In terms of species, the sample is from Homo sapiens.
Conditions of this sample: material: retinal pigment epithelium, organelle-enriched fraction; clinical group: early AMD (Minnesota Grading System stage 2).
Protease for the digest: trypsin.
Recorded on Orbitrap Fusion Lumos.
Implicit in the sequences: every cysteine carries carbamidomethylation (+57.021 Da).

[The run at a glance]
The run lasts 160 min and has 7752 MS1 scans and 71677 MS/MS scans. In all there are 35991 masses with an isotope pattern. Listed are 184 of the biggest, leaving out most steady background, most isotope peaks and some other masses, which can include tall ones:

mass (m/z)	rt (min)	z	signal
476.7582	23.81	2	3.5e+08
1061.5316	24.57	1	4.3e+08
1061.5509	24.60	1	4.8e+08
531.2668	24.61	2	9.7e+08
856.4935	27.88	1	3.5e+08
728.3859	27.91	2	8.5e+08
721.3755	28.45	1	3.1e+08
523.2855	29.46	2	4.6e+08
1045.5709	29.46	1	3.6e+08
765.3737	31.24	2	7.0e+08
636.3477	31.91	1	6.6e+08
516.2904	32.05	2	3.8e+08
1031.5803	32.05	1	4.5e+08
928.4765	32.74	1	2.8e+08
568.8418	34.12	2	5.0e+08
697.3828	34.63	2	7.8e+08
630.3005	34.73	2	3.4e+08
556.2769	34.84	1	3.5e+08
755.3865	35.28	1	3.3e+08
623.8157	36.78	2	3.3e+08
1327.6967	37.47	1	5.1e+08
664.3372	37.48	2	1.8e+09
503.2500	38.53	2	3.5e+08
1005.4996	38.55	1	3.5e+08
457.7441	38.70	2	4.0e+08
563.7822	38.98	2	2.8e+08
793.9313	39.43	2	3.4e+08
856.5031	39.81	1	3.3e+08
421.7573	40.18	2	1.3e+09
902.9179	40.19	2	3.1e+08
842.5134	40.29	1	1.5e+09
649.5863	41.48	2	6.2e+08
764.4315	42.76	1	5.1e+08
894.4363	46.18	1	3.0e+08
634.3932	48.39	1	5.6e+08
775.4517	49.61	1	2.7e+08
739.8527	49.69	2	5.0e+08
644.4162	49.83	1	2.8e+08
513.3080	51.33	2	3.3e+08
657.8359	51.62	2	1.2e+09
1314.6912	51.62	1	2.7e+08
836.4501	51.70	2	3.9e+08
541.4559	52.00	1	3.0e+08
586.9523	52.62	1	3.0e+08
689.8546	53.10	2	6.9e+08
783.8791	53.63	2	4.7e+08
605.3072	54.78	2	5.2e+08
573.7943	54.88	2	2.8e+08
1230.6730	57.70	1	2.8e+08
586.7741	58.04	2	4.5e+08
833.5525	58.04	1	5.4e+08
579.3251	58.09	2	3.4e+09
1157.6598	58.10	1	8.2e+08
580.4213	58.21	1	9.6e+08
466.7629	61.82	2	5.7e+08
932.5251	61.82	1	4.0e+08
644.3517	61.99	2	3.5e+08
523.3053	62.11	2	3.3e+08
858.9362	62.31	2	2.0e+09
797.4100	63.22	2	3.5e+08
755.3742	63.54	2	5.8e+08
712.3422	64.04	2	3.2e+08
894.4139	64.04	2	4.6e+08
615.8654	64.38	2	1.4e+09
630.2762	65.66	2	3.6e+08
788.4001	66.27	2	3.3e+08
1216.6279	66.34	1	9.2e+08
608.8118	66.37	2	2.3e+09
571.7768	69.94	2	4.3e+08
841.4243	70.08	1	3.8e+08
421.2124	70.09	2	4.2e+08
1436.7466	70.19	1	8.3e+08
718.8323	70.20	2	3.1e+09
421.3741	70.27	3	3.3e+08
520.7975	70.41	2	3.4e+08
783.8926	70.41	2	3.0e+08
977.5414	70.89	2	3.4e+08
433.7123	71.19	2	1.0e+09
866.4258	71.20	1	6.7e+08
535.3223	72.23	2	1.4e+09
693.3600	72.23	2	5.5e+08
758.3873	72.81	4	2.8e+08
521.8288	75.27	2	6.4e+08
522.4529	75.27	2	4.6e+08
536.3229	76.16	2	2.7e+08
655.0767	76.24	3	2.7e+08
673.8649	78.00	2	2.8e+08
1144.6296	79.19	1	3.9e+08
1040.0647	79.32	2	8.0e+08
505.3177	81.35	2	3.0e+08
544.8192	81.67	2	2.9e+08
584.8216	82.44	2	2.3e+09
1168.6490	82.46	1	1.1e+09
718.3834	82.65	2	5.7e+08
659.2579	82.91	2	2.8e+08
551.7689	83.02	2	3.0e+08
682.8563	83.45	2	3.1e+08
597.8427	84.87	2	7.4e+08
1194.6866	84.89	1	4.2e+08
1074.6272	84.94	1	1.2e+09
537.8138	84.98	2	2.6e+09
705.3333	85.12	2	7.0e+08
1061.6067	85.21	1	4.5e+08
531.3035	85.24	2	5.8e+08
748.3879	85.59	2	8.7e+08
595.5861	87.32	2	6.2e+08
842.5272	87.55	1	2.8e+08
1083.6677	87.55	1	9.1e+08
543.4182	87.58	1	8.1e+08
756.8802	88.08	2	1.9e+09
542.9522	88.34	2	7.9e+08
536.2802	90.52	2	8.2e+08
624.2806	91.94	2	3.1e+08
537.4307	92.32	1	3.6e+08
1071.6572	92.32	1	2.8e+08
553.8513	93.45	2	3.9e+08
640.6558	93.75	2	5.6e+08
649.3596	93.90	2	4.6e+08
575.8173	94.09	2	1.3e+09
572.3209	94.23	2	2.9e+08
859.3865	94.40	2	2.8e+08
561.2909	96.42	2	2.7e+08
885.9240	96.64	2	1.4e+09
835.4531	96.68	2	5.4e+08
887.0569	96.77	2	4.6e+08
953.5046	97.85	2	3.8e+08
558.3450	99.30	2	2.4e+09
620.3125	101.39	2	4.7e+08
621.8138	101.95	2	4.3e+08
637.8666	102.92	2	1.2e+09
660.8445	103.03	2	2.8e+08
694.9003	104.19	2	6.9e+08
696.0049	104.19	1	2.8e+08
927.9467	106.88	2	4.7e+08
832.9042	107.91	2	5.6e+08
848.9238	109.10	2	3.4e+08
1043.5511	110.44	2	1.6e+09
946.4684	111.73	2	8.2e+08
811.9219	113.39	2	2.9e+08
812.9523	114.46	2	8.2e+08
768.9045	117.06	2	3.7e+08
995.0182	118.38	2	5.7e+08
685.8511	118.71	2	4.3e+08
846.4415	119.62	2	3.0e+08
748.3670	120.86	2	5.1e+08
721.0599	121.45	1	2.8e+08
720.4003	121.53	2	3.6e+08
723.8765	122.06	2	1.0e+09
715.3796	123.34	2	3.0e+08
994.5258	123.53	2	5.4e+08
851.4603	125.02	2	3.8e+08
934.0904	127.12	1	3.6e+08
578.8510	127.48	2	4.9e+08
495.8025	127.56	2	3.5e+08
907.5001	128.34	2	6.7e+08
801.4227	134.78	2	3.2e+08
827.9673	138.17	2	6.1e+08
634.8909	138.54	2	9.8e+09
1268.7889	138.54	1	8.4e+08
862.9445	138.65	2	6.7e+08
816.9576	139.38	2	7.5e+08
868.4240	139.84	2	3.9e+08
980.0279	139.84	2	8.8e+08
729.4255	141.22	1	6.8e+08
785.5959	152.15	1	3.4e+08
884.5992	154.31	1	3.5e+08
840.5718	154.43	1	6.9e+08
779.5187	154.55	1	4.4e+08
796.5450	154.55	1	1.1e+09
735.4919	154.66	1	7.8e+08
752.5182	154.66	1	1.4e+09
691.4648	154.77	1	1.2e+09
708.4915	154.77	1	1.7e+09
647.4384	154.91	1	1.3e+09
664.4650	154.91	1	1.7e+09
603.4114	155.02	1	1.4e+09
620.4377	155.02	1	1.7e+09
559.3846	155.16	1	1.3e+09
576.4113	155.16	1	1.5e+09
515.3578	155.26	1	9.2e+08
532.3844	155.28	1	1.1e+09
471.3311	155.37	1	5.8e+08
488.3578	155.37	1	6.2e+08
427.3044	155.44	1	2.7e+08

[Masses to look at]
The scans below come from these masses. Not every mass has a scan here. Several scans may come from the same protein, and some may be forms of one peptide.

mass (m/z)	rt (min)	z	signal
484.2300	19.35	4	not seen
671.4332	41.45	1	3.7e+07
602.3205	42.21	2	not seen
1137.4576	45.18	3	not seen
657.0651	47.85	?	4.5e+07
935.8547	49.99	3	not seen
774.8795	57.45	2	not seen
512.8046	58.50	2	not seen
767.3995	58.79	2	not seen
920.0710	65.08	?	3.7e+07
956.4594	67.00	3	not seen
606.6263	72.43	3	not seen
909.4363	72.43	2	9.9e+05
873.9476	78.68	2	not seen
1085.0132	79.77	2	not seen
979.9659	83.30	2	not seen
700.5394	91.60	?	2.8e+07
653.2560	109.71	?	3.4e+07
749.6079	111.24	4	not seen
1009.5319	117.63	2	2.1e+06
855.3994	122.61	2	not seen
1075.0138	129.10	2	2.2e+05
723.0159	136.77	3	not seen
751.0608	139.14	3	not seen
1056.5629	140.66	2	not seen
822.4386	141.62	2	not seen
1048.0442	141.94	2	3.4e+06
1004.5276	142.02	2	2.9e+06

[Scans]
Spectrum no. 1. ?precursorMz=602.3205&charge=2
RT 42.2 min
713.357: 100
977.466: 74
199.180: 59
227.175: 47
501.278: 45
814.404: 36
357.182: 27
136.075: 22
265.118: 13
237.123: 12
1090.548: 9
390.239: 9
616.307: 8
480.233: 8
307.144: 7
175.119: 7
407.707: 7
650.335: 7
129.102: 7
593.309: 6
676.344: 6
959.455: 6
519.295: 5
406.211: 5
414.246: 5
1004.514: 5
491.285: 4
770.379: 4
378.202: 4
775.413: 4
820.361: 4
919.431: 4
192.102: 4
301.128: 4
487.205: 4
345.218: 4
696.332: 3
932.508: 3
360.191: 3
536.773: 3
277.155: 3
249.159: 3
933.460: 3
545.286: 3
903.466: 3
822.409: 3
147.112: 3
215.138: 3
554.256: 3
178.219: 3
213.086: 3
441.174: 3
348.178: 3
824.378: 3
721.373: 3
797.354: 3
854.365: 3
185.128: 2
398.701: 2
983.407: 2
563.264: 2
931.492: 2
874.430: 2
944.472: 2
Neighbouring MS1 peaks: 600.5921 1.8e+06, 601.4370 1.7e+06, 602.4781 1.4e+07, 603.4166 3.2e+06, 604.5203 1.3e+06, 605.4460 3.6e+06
Assigned peaks: 136.08 is imm(Y), 175.12 is y(1), 199.18 is a(2), 213.09 is int(PD), 227.18 is b(2), 237.12 is int(YT-28), 249.16 is int(LY-28), 265.12 is int(YT), 277.16 is int(LY), 348.18 is y(7)-18^2, 357.18 is y(7)^2, 360.19 is int(LYT-18), 378.20 is int(LYT), 390.24 is b(3), 398.70 is y(8)-18^2, 407.71 is y(8)^2, 414.25 is y(4), 480.23 is y(9)-18^2, 491.29 is b(4), 501.28 is y(5), 536.77 is y(10)-18^2, 616.31 is y(6), 696.33 is y(7)-17, 713.36 is y(7), 814.40 is y(8), 959.46 is y(9)-18, 977.47 is y(9), 1090.55 is y(10)
Sequence: ILYTPDSPAAR
ID confidence: 99%
Protein: Retinal-specific phospholipid-transporting ATPase ABCA4 (ABCA4, P78363)

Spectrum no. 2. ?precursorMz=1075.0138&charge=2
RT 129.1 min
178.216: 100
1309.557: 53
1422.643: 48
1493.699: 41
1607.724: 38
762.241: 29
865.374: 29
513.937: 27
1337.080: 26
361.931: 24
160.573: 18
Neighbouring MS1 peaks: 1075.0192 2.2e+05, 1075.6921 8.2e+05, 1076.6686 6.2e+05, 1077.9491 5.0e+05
Assigned peaks: 865.37 is y(7), 1309.56 is y(11), 1422.64 is y(12), 1493.70 is y(13), 1607.72 is y(14)
Sequence: MVPTINAIN[Ammonia-loss]YALGNEMVCR
ID confidence: 35%
Protein: RPE-retinal G protein-coupled receptor (RGR, P47804), if the peptide is right

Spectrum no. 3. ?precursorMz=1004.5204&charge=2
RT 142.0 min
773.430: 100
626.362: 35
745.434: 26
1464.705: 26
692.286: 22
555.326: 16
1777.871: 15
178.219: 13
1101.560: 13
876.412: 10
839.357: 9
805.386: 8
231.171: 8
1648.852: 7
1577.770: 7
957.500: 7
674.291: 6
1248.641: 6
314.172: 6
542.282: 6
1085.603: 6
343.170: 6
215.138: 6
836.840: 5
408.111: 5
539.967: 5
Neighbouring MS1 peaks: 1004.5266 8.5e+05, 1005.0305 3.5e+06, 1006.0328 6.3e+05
Assigned peaks: 231.17 is y(2), 314.17 is int(LAE), 343.17 is b(3), 542.28 is b(11)-18^2, 555.33 is b(5), 626.36 is b(6), 745.43 is a(7), 773.43 is b(7), 957.50 is b(9), 1101.56 is b(11), 1248.64 is b(12), 1464.71 is b(14), 1577.77 is b(15), 1648.85 is b(16), 1777.87 is b(17)
Sequence: RADVLAFPSSGFTDLAEIV
ID confidence: 99%
Protein: Patatin-like phospholipase domain-containing protein 6 (PNPLA6, Q8IY17)

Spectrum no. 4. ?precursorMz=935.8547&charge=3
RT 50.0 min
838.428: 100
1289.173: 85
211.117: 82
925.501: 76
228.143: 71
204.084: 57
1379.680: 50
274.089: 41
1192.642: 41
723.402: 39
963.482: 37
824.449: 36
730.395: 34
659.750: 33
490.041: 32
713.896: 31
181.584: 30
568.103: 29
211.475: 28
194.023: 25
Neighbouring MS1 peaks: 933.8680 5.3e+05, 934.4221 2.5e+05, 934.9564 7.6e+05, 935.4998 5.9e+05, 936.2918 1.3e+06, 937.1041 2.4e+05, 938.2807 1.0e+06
Assigned peaks: 211.12 is b(2)-17, 228.14 is b(2), 824.45 is y(7), 1192.64 is y(22)^2
Sequence: ARPPPPSTLLRPHNPPGPVPMAPRPR
ID confidence: 60%
Protein: Zinc finger protein 48 (ZNF48, Q96MX3), if the peptide is right

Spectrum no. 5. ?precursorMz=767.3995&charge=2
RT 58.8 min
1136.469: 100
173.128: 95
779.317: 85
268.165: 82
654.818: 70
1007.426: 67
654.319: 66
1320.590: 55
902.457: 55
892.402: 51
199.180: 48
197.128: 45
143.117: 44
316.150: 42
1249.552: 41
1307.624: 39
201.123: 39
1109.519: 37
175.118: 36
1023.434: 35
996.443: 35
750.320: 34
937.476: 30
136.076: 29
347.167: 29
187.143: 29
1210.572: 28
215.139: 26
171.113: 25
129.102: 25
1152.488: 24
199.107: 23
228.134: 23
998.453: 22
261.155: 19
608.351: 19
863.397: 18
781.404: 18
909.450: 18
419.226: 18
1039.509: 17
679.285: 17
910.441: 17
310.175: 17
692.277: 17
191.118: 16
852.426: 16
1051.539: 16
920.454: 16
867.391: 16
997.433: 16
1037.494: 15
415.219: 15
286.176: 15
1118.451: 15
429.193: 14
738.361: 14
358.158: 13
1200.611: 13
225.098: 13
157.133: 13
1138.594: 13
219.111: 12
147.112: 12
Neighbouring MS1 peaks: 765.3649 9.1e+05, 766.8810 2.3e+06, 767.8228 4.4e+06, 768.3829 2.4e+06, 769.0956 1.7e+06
Assigned peaks: 129.10 is y(1)-18, 136.08 is imm(Y), 147.11 is y(1), 199.18 is a(2), 310.18 is y(2), 654.32 is y(10)^2, 654.82 is y(10)^2 iso1, 738.36 is y(5), 867.39 is y(6), 996.44 is y(7), 1109.52 is y(8), 1210.57 is y(9), 1307.62 is y(10)
Sequence: IIPTLEEYQHYK
ID confidence: 99%
Protein: Isoform 3 of Heterogeneous nuclear ribonucleoprotein K (HNRNPK, P61978-3)
Looks chimeric with: ITALEDISTEDGDR (2+, m/z 767.86): 175.12 is y(1), 215.14 is b(2), 286.18 is b(3), 347.17 is y(3), 779.32 is y(7), 892.40 is y(8), 1007.43 is y(9), 1136.47 is y(10), 1249.55 is y(11), 1320.59 is y(12)

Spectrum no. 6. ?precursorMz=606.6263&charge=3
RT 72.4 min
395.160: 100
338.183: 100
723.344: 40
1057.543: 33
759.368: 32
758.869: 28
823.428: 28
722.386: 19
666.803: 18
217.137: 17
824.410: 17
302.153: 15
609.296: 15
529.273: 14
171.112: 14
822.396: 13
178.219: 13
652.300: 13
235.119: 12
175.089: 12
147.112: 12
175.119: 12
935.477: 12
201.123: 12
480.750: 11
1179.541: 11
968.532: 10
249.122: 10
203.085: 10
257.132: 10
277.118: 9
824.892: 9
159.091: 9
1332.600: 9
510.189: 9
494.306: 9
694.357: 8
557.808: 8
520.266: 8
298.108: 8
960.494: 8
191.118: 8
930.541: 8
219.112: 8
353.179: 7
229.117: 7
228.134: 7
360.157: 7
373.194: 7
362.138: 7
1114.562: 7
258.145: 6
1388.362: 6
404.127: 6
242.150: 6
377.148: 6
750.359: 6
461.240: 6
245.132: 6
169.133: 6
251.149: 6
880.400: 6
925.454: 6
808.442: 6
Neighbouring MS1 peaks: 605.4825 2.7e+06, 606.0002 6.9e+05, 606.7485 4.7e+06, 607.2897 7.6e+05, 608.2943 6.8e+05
Assigned peaks: 171.11 is b(2), 175.09 is int(MA-28), 175.12 is y(1), 201.12 is int(ID-28), 203.09 is int(MA), 217.14 is int(LM-28), 229.12 is int(ID), 235.12 is int(PH), 245.13 is int(LM), 302.15 is b(3), 338.18 is y(2), 353.18 is y(6)-17^2, 373.19 is b(4), 480.75 is y(8)^2, 520.27 is y(9)-18^2, 529.27 is y(9)^2, 609.30 is y(10)^2, 666.80 is y(11)^2, 722.39 is y(6), 723.34 is y(12)^2, 750.36 is y(13)-17^2, 758.87 is y(13)^2, 759.37 is y(13)^2 iso1, 822.40 is b(15)^2, 823.43 is y(7), 960.49 is y(8), 1057.54 is y(9), 1332.60 is y(11)
Sequence: GLMAIDCPHTGIVDYR
ID confidence: 99%
Protein: L-2-hydroxyglutarate dehydrogenase, mitochondrial (L2HGDH, Q9H9P8)

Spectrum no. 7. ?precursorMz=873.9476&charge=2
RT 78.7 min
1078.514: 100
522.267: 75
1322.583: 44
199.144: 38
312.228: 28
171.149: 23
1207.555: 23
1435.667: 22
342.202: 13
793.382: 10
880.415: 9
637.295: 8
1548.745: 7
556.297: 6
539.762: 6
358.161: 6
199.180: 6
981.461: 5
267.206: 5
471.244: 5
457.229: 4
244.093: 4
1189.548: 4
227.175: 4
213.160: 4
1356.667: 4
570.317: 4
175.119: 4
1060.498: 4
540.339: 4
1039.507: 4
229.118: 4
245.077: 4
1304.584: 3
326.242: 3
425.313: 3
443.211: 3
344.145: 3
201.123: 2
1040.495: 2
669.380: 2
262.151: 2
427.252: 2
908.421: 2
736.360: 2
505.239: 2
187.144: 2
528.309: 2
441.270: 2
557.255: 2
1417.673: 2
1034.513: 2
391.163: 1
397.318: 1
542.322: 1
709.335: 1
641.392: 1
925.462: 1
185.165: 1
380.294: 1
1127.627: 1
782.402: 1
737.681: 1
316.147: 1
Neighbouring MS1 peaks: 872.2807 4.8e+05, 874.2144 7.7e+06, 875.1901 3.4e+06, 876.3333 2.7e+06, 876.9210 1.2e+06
Assigned peaks: 171.15 is a(2), 175.12 is y(1), 185.17 is int(VI-28), 199.14 is b(2), 199.18 is int(IL-28), 201.12 is int(LD-28), 213.16 is int(VI), 227.18 is int(IL), 229.12 is int(LD), 245.08 is int(DE), 262.15 is y(2), 312.23 is b(3), 326.24 is int(VIL), 342.20 is int(ILD), 358.16 is int(LDE), 397.32 is a(4), 425.31 is b(4), 441.27 is int(VILD), 471.24 is int(ILDE), 505.24 is y(4)-17, 522.27 is y(4), 539.76 is y(10)^2, 540.34 is b(5), 557.26 is int(PTSGVD), 637.30 is y(5), 669.38 is b(6), 709.34 is y(13)-18^2, 736.36 is y(6), 793.38 is y(7), 880.42 is y(8), 981.46 is y(9), 1060.50 is y(10)-18, 1078.51 is y(10), 1189.55 is y(11)-18, 1207.56 is y(11), 1304.58 is y(12)-18, 1322.58 is y(12), 1435.67 is y(13), 1548.75 is y(14)
Sequence: VVILDEPTSGVDPYSR
ID confidence: 99%
Protein: Retinal-specific phospholipid-transporting ATPase ABCA4 (ABCA4, P78363)

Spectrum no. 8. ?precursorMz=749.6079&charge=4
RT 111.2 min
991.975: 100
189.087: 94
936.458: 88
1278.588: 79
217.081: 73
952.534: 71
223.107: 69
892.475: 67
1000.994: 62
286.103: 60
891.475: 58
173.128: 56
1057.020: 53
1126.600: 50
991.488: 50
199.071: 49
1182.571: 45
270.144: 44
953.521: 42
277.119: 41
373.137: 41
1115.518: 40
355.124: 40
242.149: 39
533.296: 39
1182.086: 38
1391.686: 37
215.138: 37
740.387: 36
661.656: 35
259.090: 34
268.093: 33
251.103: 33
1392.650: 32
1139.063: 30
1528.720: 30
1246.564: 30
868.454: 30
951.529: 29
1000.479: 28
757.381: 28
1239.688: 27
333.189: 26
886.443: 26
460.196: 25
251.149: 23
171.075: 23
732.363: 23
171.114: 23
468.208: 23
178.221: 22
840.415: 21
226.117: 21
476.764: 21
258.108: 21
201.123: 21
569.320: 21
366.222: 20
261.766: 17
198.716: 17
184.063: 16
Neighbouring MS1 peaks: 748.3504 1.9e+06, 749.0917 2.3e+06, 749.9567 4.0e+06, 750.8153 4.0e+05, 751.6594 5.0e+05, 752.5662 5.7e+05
Assigned peaks: 189.09 is a(2), 199.07 is b(2)-18, 217.08 is b(2), 286.10 is b(3)-18, 373.14 is b(4)-18, 533.30 is y(4), 757.38 is y(6), 936.46 is y(15)^2, 991.49 is b(17)^2, 991.98 is y(16)-17^2, 1000.48 is y(16)^2, 1057.02 is y(17)^2, 1115.52 is y(9), 1182.09 is y(19)^2, 1278.59 is y(10), 1391.69 is y(11), 1528.72 is y(12)
Sequence: DTSSLESYLQTELHLYTEQSHKEEK
ID confidence: 99%
Protein: Centromere/kinetochore protein zw10 homolog (ZW10, O43264)

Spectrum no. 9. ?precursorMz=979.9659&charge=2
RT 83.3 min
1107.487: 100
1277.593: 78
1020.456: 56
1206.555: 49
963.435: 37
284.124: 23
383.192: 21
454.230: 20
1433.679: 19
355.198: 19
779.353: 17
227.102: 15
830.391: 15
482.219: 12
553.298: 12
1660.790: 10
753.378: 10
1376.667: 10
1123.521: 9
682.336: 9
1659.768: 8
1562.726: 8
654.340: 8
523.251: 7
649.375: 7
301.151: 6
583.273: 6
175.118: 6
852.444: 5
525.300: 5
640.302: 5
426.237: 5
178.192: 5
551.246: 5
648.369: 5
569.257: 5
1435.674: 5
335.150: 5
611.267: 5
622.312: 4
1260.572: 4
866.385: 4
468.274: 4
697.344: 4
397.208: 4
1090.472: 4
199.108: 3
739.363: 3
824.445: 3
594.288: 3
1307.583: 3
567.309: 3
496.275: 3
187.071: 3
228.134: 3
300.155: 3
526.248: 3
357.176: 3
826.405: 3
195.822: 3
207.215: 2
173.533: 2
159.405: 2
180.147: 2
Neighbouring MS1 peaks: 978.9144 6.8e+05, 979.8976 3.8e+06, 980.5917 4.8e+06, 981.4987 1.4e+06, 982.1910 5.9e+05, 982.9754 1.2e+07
Assigned peaks: 175.12 is y(1), 187.07 is b(2), 199.11 is int(PE-28), 227.10 is int(PE), 228.13 is int(GVA), 284.12 is int(PEG), 300.16 is b(3), 335.15 is y(2), 357.18 is int(EGVA), 383.19 is int(PEGV), 397.21 is b(4), 454.23 is int(PEGVA), 482.22 is y(3), 526.25 is b(5), 553.30 is int(PEGVAV), 583.27 is b(6), 611.27 is y(4), 682.34 is b(7), 753.38 is b(8), 779.35 is y(6), 824.45 is a(9), 830.39 is y(16)^2, 852.44 is b(9), 866.39 is y(7), 963.44 is y(8), 1020.46 is y(9), 1090.47 is y(10)-17, 1107.49 is y(10), 1206.56 is y(11), 1260.57 is y(12)-17, 1277.59 is y(12), 1376.67 is y(13), 1433.68 is y(14), 1562.73 is y(15), 1659.77 is y(16)
Sequence: ADLPEGVAVSGPSPAEFCR
ID confidence: 99%
Protein: Mitochondrial Rho GTPase 2 (RHOT2, Q8IXI1)

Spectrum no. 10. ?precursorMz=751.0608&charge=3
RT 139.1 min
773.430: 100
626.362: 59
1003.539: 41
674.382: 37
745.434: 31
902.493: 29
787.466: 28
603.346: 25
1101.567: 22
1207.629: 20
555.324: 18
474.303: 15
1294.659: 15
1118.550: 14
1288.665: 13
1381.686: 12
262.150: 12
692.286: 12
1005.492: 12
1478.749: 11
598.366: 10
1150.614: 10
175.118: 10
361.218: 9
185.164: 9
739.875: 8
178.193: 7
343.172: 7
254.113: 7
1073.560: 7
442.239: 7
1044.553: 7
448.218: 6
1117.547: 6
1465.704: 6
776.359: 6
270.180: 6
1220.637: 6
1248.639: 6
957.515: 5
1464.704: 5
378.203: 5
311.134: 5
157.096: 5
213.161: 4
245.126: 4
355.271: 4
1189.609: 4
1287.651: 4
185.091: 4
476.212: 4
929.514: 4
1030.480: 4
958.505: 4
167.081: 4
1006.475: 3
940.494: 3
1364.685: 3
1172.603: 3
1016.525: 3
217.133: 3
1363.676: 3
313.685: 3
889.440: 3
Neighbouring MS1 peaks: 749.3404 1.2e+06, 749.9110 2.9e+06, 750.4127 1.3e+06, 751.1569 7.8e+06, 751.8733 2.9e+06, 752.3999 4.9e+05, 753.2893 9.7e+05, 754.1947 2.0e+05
Relative to scan 3, this peptide measures about 243.13 Da heavier. Recurring here: scan 3's b(3), b(5), b(6), b(7), b(9), b(11), b(12) and b(14). Moved by the same mass: scan 3's y(2) to 474.30 (y(4) here).
Assigned peaks: 157.10 is int(PS-28), 167.08 is int(PS-18), 175.12 is y(1), 185.09 is int(PS), 185.16 is int(VL-28), 213.16 is int(VL), 245.13 is y(2)-17, 262.15 is y(2), 313.69 is b(6)^2, 343.17 is b(3), 361.22 is y(3), 442.24 is b(4), 474.30 is y(4), 476.21 is int(PSSGF), 555.32 is b(5), 598.37 is a(6), 603.35 is y(5), 626.36 is b(6), 674.38 is y(6), 739.88 is y(14)^2, 745.43 is a(7), 773.43 is b(7), 787.47 is y(7), 889.44 is b(17)^2, 902.49 is y(8), 929.51 is a(9), 940.49 is b(9)-17, 957.52 is b(9), 1003.54 is y(9), 1044.55 is b(10), 1101.57 is b(11), 1150.61 is y(10), 1189.61 is y(11)-18, 1207.63 is y(11), 1220.64 is a(12), 1248.64 is b(12), 1294.66 is y(12), 1363.68 is y(13)-18, 1364.69 is y(13)-18 iso1, 1381.69 is y(13), 1464.70 is b(14), 1465.70 is b(14) iso1, 1478.75 is y(14)
Sequence: RADVLAFPSSGFTDLAEIVSR
ID confidence: 99%
Protein: Patatin-like phospholipase domain-containing protein 6 (PNPLA6, Q8IY17)

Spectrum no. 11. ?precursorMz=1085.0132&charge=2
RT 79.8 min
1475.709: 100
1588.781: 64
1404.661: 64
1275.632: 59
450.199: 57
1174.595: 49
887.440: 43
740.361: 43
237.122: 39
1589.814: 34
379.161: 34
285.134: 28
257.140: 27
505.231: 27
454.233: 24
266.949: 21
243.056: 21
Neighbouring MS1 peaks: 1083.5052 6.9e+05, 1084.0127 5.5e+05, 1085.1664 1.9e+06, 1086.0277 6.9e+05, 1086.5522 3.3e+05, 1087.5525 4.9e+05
Assigned peaks: 237.12 is a(2), 257.14 is int(FH-28), 285.13 is int(FH), 379.16 is b(3), 450.20 is b(4), 740.36 is y(6), 887.44 is y(7), 1174.60 is y(10), 1275.63 is y(11), 1404.66 is y(12), 1475.71 is y(13), 1588.78 is y(14)
Sequence: TYNAMLAETSTVFHQNDVK
ID confidence: 99%
Protein: Transmembrane protein 70, mitochondrial (TMEM70, Q9BUB7)

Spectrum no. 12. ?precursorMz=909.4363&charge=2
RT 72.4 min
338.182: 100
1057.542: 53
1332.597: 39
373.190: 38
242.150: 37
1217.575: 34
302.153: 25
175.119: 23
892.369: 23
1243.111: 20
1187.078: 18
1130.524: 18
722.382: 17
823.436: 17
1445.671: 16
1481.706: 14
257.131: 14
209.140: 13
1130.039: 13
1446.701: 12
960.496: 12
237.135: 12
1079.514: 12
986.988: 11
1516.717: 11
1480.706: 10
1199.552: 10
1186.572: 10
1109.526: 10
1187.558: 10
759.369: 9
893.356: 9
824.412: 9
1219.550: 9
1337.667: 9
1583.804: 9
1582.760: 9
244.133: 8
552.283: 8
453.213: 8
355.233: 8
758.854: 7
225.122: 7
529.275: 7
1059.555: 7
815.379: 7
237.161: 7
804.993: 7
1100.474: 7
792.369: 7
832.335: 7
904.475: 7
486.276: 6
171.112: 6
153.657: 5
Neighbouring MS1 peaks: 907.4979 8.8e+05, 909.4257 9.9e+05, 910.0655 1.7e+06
Same neutral mass as scan 6, at another charge and at about the same time. Shared peaks include scan 6's y(2), y(6), y(7), y(8), y(9), y(9)^2, y(11) and y(13)^2.
Assigned peaks: 171.11 is b(2), 175.12 is y(1), 302.15 is b(3), 338.18 is y(2), 373.19 is b(4), 453.21 is y(3), 486.28 is b(5), 529.28 is y(9)^2, 552.28 is y(4), 722.38 is y(6), 758.85 is y(13)^2, 815.38 is y(14)-18^2, 823.44 is y(7), 960.50 is y(8), 1057.54 is y(9), 1199.55 is y(10)-18, 1217.58 is y(10), 1332.60 is y(11), 1445.67 is y(12), 1480.71 is b(14), 1481.71 is b(14) iso1, 1516.72 is y(13)
Sequence: GLMAIDCPHTGIVDYR
ID confidence: 99%
Protein: L-2-hydroxyglutarate dehydrogenase, mitochondrial (L2HGDH, Q9H9P8)

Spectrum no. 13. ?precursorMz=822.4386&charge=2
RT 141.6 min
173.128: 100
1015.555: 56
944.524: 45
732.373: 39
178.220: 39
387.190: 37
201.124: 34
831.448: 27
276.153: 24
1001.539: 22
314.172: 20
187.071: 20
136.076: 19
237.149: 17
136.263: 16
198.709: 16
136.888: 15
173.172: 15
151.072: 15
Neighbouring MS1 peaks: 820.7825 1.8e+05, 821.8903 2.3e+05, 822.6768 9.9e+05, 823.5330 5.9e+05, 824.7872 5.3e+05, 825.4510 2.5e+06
Assigned peaks: no ion series assigned
Sequence: unidentified

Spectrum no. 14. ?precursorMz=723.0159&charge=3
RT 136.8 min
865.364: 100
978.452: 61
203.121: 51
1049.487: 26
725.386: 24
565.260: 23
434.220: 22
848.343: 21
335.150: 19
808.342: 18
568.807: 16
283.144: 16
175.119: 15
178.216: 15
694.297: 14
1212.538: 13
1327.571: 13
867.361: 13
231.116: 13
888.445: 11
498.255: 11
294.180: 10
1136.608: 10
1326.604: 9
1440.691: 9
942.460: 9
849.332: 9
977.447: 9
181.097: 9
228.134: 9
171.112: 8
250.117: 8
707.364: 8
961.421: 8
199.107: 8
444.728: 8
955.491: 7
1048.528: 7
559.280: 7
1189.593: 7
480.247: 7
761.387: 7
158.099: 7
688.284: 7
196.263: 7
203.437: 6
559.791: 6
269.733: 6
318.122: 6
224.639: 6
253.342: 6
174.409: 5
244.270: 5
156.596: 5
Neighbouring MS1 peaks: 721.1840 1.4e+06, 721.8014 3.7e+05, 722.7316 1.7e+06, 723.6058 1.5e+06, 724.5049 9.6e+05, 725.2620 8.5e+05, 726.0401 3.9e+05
Assigned peaks: 171.11 is int(LG), 175.12 is y(1), 181.10 is int(PT-18), 199.11 is int(PT), 203.12 is a(2), 228.13 is int(IN), 231.12 is b(2), 318.12 is y(2)-17, 335.15 is y(2), 434.22 is y(3), 565.26 is y(4), 694.30 is y(5), 808.34 is y(6), 848.34 is y(7)-17, 865.36 is y(7), 955.49 is b(9), 961.42 is y(8)-17, 978.45 is y(8), 1049.49 is y(9), 1189.59 is b(11), 1212.54 is y(10), 1327.57 is y(11)
Sequence: MVPTINAIN[Deamidated]YALGNEMVCR
ID confidence: 65%
Other contenders: MVPTIN[Deamidated]AINYALGNEMVCR 35%
Positional isomers that this scan does not fully resolve.
Protein: RPE-retinal G protein-coupled receptor (RGR, P47804)

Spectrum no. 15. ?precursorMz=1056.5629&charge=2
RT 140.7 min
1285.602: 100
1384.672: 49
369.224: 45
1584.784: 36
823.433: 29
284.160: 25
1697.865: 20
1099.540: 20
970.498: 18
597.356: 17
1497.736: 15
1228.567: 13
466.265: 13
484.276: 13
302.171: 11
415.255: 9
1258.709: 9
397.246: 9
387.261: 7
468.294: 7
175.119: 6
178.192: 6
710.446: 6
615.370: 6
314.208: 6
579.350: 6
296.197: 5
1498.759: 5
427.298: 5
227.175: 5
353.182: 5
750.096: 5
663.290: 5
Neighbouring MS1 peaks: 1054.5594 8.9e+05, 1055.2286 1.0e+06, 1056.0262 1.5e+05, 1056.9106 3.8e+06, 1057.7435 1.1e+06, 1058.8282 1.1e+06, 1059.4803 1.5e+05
Assigned peaks: 175.12 is y(1), 227.18 is int(LI), 284.16 is b(3)-18, 296.20 is int(SLI-18), 302.17 is b(3), 314.21 is int(SLI), 369.22 is y(3), 387.26 is a(4), 397.25 is b(4)-18, 415.26 is b(4), 468.29 is y(4), 597.36 is b(6)-18, 615.37 is b(6), 710.45 is b(7)-18, 823.43 is y(7), 970.50 is y(8), 1099.54 is y(9), 1285.60 is y(11), 1384.67 is y(12), 1584.78 is y(14), 1697.87 is y(15)
Sequence: TSLILSLVGEEFPEEVPPR
ID confidence: 99%
Protein: Mitochondrial Rho GTPase 2 (RHOT2, Q8IXI1)

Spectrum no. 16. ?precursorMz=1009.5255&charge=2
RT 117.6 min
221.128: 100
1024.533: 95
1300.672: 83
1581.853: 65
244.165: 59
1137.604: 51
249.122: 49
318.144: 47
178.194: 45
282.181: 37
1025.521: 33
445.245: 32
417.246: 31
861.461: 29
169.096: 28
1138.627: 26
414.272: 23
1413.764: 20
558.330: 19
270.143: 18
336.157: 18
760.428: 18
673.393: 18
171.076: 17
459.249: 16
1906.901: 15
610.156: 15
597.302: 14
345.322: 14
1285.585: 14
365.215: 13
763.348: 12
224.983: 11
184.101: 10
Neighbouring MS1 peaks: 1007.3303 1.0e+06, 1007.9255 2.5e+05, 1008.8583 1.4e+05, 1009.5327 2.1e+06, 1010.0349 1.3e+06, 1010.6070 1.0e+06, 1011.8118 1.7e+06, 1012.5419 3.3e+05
Assigned peaks: 169.10 is int(PA), 221.13 is a(2), 244.17 is y(2), 249.12 is b(2), 270.14 is int(TPA), 282.18 is int(PAL), 318.14 is b(3)-18, 336.16 is b(3), 414.27 is y(4), 445.25 is int(PALY), 558.33 is int(PALYI), 673.39 is y(7), 760.43 is y(8), 861.46 is y(9), 1024.53 is y(10), 1137.60 is y(11), 1300.67 is y(12), 1413.76 is y(13), 1581.85 is y(15)
Sequence: TFSTPALYIYTSGTTGLPK
ID confidence: 99%
Protein: Long-chain fatty acid transport protein 2 (SLC27A2, O14975)

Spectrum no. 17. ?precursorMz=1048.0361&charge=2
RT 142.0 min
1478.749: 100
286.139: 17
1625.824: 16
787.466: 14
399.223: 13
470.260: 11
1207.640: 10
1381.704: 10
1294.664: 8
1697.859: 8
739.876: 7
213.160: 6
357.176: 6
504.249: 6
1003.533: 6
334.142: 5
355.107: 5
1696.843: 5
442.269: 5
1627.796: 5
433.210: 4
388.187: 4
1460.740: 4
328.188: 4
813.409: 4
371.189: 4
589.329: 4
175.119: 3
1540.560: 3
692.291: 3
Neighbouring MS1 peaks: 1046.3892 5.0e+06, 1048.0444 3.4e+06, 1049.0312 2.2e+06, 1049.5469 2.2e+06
Relative to scan 10, this peptide measures about 156.10 Da lighter. Shared peaks include that scan's y(1), y(7), y(9), y(11), y(12), y(13), y(14) and y(14)^2. Shifted by that mass: that scan's b(4) to 286.14 (b(3) here), b(5) to 399.22 (b(4) here), b(6) to 470.26 (b(5) here).
Assigned peaks: 175.12 is y(1), 213.16 is int(VL), 286.14 is b(3), 328.19 is int(DVL), 399.22 is b(4), 470.26 is b(5), 739.88 is y(14)^2, 787.47 is y(7), 813.41 is y(15)^2, 1003.53 is y(9), 1207.64 is y(11), 1294.66 is y(12), 1381.70 is y(13), 1460.74 is y(14)-18, 1478.75 is y(14), 1625.82 is y(15), 1696.84 is y(16), 1697.86 is y(16) iso1
Sequence: ADVLAFPSSGFTDLAEIVSR
ID confidence: 99%
Protein: Patatin-like phospholipase domain-containing protein 6 (PNPLA6, Q8IY17)

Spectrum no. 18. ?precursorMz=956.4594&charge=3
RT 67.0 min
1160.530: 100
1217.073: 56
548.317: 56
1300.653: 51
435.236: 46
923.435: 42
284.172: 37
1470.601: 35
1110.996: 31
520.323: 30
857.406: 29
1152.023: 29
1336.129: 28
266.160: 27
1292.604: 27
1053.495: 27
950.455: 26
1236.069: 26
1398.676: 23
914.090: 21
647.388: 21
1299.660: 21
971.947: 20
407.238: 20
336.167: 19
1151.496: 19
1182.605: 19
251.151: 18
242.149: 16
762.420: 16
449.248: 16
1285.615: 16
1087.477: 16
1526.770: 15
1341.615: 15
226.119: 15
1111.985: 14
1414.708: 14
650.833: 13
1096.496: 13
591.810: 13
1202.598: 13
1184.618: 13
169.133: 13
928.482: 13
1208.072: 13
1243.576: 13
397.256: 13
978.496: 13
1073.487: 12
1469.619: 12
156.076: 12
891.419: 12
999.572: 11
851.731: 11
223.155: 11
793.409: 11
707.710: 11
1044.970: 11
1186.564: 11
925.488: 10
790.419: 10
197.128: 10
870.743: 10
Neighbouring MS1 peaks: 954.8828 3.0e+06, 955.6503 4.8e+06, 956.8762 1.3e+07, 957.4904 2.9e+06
Assigned peaks: 169.13 is a(2), 197.13 is b(2), 223.16 is int(HI-28), 251.15 is int(HI), 266.16 is y(2)-18, 284.17 is y(2), 336.17 is int(PTH), 397.26 is y(3), 407.24 is a(4), 435.24 is b(4), 449.25 is int(PTHI), 520.32 is a(5), 548.32 is b(5), 591.81 is y(9)^2, 647.39 is b(6), 762.42 is b(7), 857.41 is y(21)^3, 923.44 is y(23)^3, 925.49 is b(8), 950.46 is p-18^3, 971.95 is y(16)^2, 1044.97 is y(17)-17^2, 1053.50 is y(17)^2, 1111.00 is y(18)^2, 1152.02 is y(19)-17^2, 1160.53 is y(19)^2, 1182.61 is y(9), 1208.07 is y(20)-18^2, 1217.07 is y(20)^2, 1236.07 is b(21)^2, 1285.62 is y(21)^2, 1292.60 is b(22)^2, 1336.13 is y(22)^2, 1341.62 is b(12), 1398.68 is y(11), 1526.77 is y(12)
Sequence: VPTHIVDYSEAEQTDEELREEIHK
ID confidence: 99%
Protein: Mitochondrial Rho GTPase 2 (RHOT2, Q8IXI1)

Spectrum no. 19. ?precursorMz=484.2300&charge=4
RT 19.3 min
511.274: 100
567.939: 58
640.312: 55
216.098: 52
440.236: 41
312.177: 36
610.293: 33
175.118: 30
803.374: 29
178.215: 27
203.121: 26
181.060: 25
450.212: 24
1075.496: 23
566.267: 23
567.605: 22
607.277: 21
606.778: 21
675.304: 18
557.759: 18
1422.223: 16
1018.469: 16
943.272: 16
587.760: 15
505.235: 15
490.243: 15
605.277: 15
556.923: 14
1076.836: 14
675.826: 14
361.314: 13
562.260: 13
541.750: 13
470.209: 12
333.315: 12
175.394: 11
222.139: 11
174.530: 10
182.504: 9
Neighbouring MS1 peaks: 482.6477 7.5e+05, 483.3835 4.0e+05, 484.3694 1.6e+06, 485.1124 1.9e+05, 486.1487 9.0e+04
Assigned peaks: 175.12 is y(1), 216.10 is b(2), 312.18 is y(2), 440.24 is y(3), 450.21 is b(8)-17^2, 511.27 is y(4), 557.76 is b(10)-17^2, 566.27 is b(10)^2, 606.78 is y(10)^2, 607.28 is y(10)^2 iso1, 640.31 is y(5), 675.30 is y(11)^2, 803.37 is y(6), 1018.47 is y(8), 1075.50 is y(9)
Sequence: SQQLQHHGSQYEAQHR
ID confidence: 99%
Protein: Isoform 2 of Suppressor of tumorigenicity 7 protein (ST7, Q9NRC1-2) (or a close relative)

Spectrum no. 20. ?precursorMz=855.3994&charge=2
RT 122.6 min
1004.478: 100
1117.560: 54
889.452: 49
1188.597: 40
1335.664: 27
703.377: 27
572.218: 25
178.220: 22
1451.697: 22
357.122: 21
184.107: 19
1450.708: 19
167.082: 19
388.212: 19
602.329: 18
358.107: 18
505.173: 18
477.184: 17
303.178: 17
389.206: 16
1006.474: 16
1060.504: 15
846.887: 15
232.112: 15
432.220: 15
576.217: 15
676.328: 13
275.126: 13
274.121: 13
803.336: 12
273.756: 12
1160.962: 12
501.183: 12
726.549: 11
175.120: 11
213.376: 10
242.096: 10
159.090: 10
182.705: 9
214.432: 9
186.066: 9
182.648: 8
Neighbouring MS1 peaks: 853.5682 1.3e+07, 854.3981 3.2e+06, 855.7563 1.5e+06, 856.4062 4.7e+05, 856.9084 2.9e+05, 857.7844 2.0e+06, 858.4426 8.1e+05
Assigned peaks: 159.09 is imm(W), 175.12 is y(1), 232.11 is a(2), 242.10 is b(2)-18, 303.18 is y(3), 357.12 is b(3)-18, 358.11 is b(3)-17, 432.22 is y(4), 505.17 is b(4)-17, 576.22 is b(5)-17, 602.33 is y(6), 703.38 is y(7), 803.34 is b(7)-18, 846.89 is p-17^2, 889.45 is y(8), 1004.48 is y(9), 1117.56 is y(10), 1188.60 is y(11), 1335.66 is y(12), 1450.71 is y(13)
Sequence: QMDFAIDWTAVEAGR
ID confidence: 99%
Protein: Patatin-like phospholipase domain-containing protein 6 (PNPLA6, Q8IY17)

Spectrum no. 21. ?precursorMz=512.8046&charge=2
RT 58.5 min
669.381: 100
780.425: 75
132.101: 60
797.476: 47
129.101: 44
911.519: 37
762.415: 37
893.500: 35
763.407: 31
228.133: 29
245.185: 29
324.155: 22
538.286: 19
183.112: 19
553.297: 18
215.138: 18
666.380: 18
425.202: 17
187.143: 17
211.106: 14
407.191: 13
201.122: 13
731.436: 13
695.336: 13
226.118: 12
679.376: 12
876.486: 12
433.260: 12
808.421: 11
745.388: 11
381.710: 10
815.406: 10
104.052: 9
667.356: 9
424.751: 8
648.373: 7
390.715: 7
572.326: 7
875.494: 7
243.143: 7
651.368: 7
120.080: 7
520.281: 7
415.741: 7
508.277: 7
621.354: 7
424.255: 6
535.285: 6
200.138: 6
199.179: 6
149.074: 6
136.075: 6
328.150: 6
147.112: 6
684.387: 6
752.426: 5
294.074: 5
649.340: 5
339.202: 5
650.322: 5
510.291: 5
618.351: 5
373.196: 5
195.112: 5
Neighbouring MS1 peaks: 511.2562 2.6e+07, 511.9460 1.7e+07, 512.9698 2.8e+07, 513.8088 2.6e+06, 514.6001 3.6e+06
Assigned peaks: 132.10 is y(1), 187.14 is int(TL-28), 195.11 is int(PP), 200.14 is a(2), 211.11 is b(2)-17, 215.14 is int(TL), 228.13 is b(2), 243.14 is int(NK), 245.19 is y(2), 324.16 is int(PPE), 328.15 is int(PET), 339.20 is b(3)-17, 381.71 is b(7)-18^2, 390.72 is b(7)^2, 425.20 is int(PPET), 538.29 is int(PPETL), 572.33 is y(5), 651.37 is y(6)-18, 669.38 is y(6), 679.38 is b(6), 752.43 is a(7), 762.42 is b(7)-18, 763.41 is b(7)-17, 780.43 is b(7), 797.48 is y(7), 875.49 is b(8)-18, 876.49 is b(8)-17, 893.50 is b(8), 911.52 is y(8)
Sequence: LNKPPETLI
ID confidence: 99%
Protein: Cytochrome b5 (CYB5A, P00167)

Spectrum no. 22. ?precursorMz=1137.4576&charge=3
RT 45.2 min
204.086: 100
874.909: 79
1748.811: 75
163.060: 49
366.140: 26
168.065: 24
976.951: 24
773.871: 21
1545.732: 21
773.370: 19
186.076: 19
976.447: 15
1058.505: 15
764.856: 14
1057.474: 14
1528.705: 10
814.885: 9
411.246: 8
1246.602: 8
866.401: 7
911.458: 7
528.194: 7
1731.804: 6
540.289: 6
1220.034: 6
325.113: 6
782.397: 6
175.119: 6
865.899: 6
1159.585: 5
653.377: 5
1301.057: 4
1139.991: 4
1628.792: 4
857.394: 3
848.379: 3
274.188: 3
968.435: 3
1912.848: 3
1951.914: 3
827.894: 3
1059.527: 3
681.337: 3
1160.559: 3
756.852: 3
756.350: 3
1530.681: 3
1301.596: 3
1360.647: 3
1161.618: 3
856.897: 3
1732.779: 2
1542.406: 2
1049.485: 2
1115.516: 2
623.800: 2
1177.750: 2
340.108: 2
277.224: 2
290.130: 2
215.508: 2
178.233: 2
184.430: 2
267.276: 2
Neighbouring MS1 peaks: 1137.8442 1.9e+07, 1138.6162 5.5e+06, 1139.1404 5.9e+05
Assigned peaks: 168.07 is oxonium HexNAc-2H2O, 175.12 is y(1), 186.08 is oxonium HexNAc-H2O, 204.09 is oxonium HexNAc, 274.19 is y(2), 366.14 is oxonium HexHexNAc, 411.25 is y(3), 528.19 is oxonium Hex2HexNAc, 540.29 is y(4), 623.80 is y(10)^2, 653.38 is y(5), 773.37 is Y0^2, 773.87 is Y0^2 iso1, 874.91 is Y1^2, 911.46 is y(7), 976.45 is Y2^2, 976.95 is Y2^2 iso1, 1057.47 is Y3^2, 1246.60 is y(10), 1360.65 is y(11), 1545.73 is Y0, 1748.81 is Y1
Sequence: NAN[Glycan:HexNAc2Hex9]STFEELEHVR
ID confidence: 90%
Protein: Retinal-specific phospholipid-transporting ATPase ABCA4 (ABCA4, P78363)

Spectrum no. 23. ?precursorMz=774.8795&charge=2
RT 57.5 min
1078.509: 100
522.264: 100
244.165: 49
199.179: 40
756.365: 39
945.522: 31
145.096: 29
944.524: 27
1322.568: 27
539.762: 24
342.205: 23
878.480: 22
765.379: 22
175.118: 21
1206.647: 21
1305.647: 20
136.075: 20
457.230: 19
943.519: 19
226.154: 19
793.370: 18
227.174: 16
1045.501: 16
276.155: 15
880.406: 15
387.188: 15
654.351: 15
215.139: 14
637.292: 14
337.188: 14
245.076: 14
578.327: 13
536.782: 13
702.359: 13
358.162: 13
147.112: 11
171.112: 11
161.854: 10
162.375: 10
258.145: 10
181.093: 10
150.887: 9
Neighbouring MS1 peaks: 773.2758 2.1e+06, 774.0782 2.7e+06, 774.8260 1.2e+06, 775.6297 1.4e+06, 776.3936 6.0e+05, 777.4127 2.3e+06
Relative to scan 7, the neutral mass is about 198.14 Da lighter. Shared peaks include scan 7's y(1), y(4), y(5), y(7), y(8), y(10), y(10)^2 and y(12). Shifted by that mass: scan 7's b(4) to 227.17 (b(2) here), b(5) to 342.21 (b(3) here).
Assigned peaks: 136.08 is imm(Y), 175.12 is y(1), 199.18 is a(2), 227.17 is b(2), 245.08 is int(DE), 342.21 is b(3), 522.26 is y(4), 539.76 is y(10)^2, 637.29 is y(5), 756.37 is b(7), 793.37 is y(7), 880.41 is y(8), 1078.51 is y(10), 1322.57 is y(12)
Sequence: ILDEPTSGVDPYSR
ID confidence: 99%
Protein: Retinal-specific phospholipid-transporting ATPase ABCA4 (ABCA4, P78363)

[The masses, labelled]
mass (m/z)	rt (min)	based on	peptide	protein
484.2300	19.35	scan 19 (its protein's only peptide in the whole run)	SQQLQHHGSQYEAQHR	ST7 (or a close relative) (rests on one peptide)
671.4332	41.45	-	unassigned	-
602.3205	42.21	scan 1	ILYTPDSPAAR	ABCA4
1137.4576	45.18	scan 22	NAN[Glycan:HexNAc2Hex9]STFEELEHVR	ABCA4
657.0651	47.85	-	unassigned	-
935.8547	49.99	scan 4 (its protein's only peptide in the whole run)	ARPPPPSTLLRPHNPPGPVPMAPRPR (uncertain)	ZNF48, if the peptide is right (rests on one peptide)
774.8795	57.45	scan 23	ILDEPTSGVDPYSR	ABCA4
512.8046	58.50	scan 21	LNKPPETLI	CYB5A
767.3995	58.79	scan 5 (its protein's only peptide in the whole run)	IIPTLEEYQHYK	HNRNPK (rests on one peptide)
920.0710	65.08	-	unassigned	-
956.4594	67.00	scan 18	VPTHIVDYSEAEQTDEELREEIHK	RHOT2
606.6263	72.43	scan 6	GLMAIDCPHTGIVDYR	L2HGDH
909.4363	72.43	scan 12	GLMAIDCPHTGIVDYR	L2HGDH
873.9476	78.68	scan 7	VVILDEPTSGVDPYSR	ABCA4
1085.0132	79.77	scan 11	TYNAMLAETSTVFHQNDVK	TMEM70
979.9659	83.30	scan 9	ADLPEGVAVSGPSPAEFCR	RHOT2
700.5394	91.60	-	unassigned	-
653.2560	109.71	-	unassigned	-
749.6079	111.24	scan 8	DTSSLESYLQTELHLYTEQSHKEEK	ZW10
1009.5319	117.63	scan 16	TFSTPALYIYTSGTTGLPK	SLC27A2
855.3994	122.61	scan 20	QMDFAIDWTAVEAGR	PNPLA6
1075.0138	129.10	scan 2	MVPTINAIN[Ammonia-loss]YALGNEMVCR (only a guess)	RGR, if the peptide is right
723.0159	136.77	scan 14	MVPTINAIN[Deamidated]YALGNEMVCR (site uncertain)	RGR
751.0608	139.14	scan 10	RADVLAFPSSGFTDLAEIVSR	PNPLA6
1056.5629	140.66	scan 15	TSLILSLVGEEFPEEVPPR	RHOT2
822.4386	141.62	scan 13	unassigned	-
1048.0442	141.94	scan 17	ADVLAFPSSGFTDLAEIVSR	PNPLA6
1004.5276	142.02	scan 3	RADVLAFPSSGFTDLAEIV	PNPLA6

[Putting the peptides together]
- Scans 1, 7, 22 and 23: 4 peptides of Retinal-specific phospholipid-transporting ATPase ABCA4 (ABCA4, P78363). These scans cover residues 398-408, 413-425 and 1082-1097 of its 2273 residues.
- Scans 3, 10, 17 and 20: 4 peptides of Patatin-like phospholipase domain-containing protein 6 (PNPLA6, Q8IY17). These scans cover residues 640-654 and 1280-1300 of its 1375 residues.
- Scans 9, 15 and 18: 3 peptides of Mitochondrial Rho GTPase 2 (RHOT2, Q8IXI1). These scans cover residues 18-36, 51-74 and 526-544 of its 618 residues.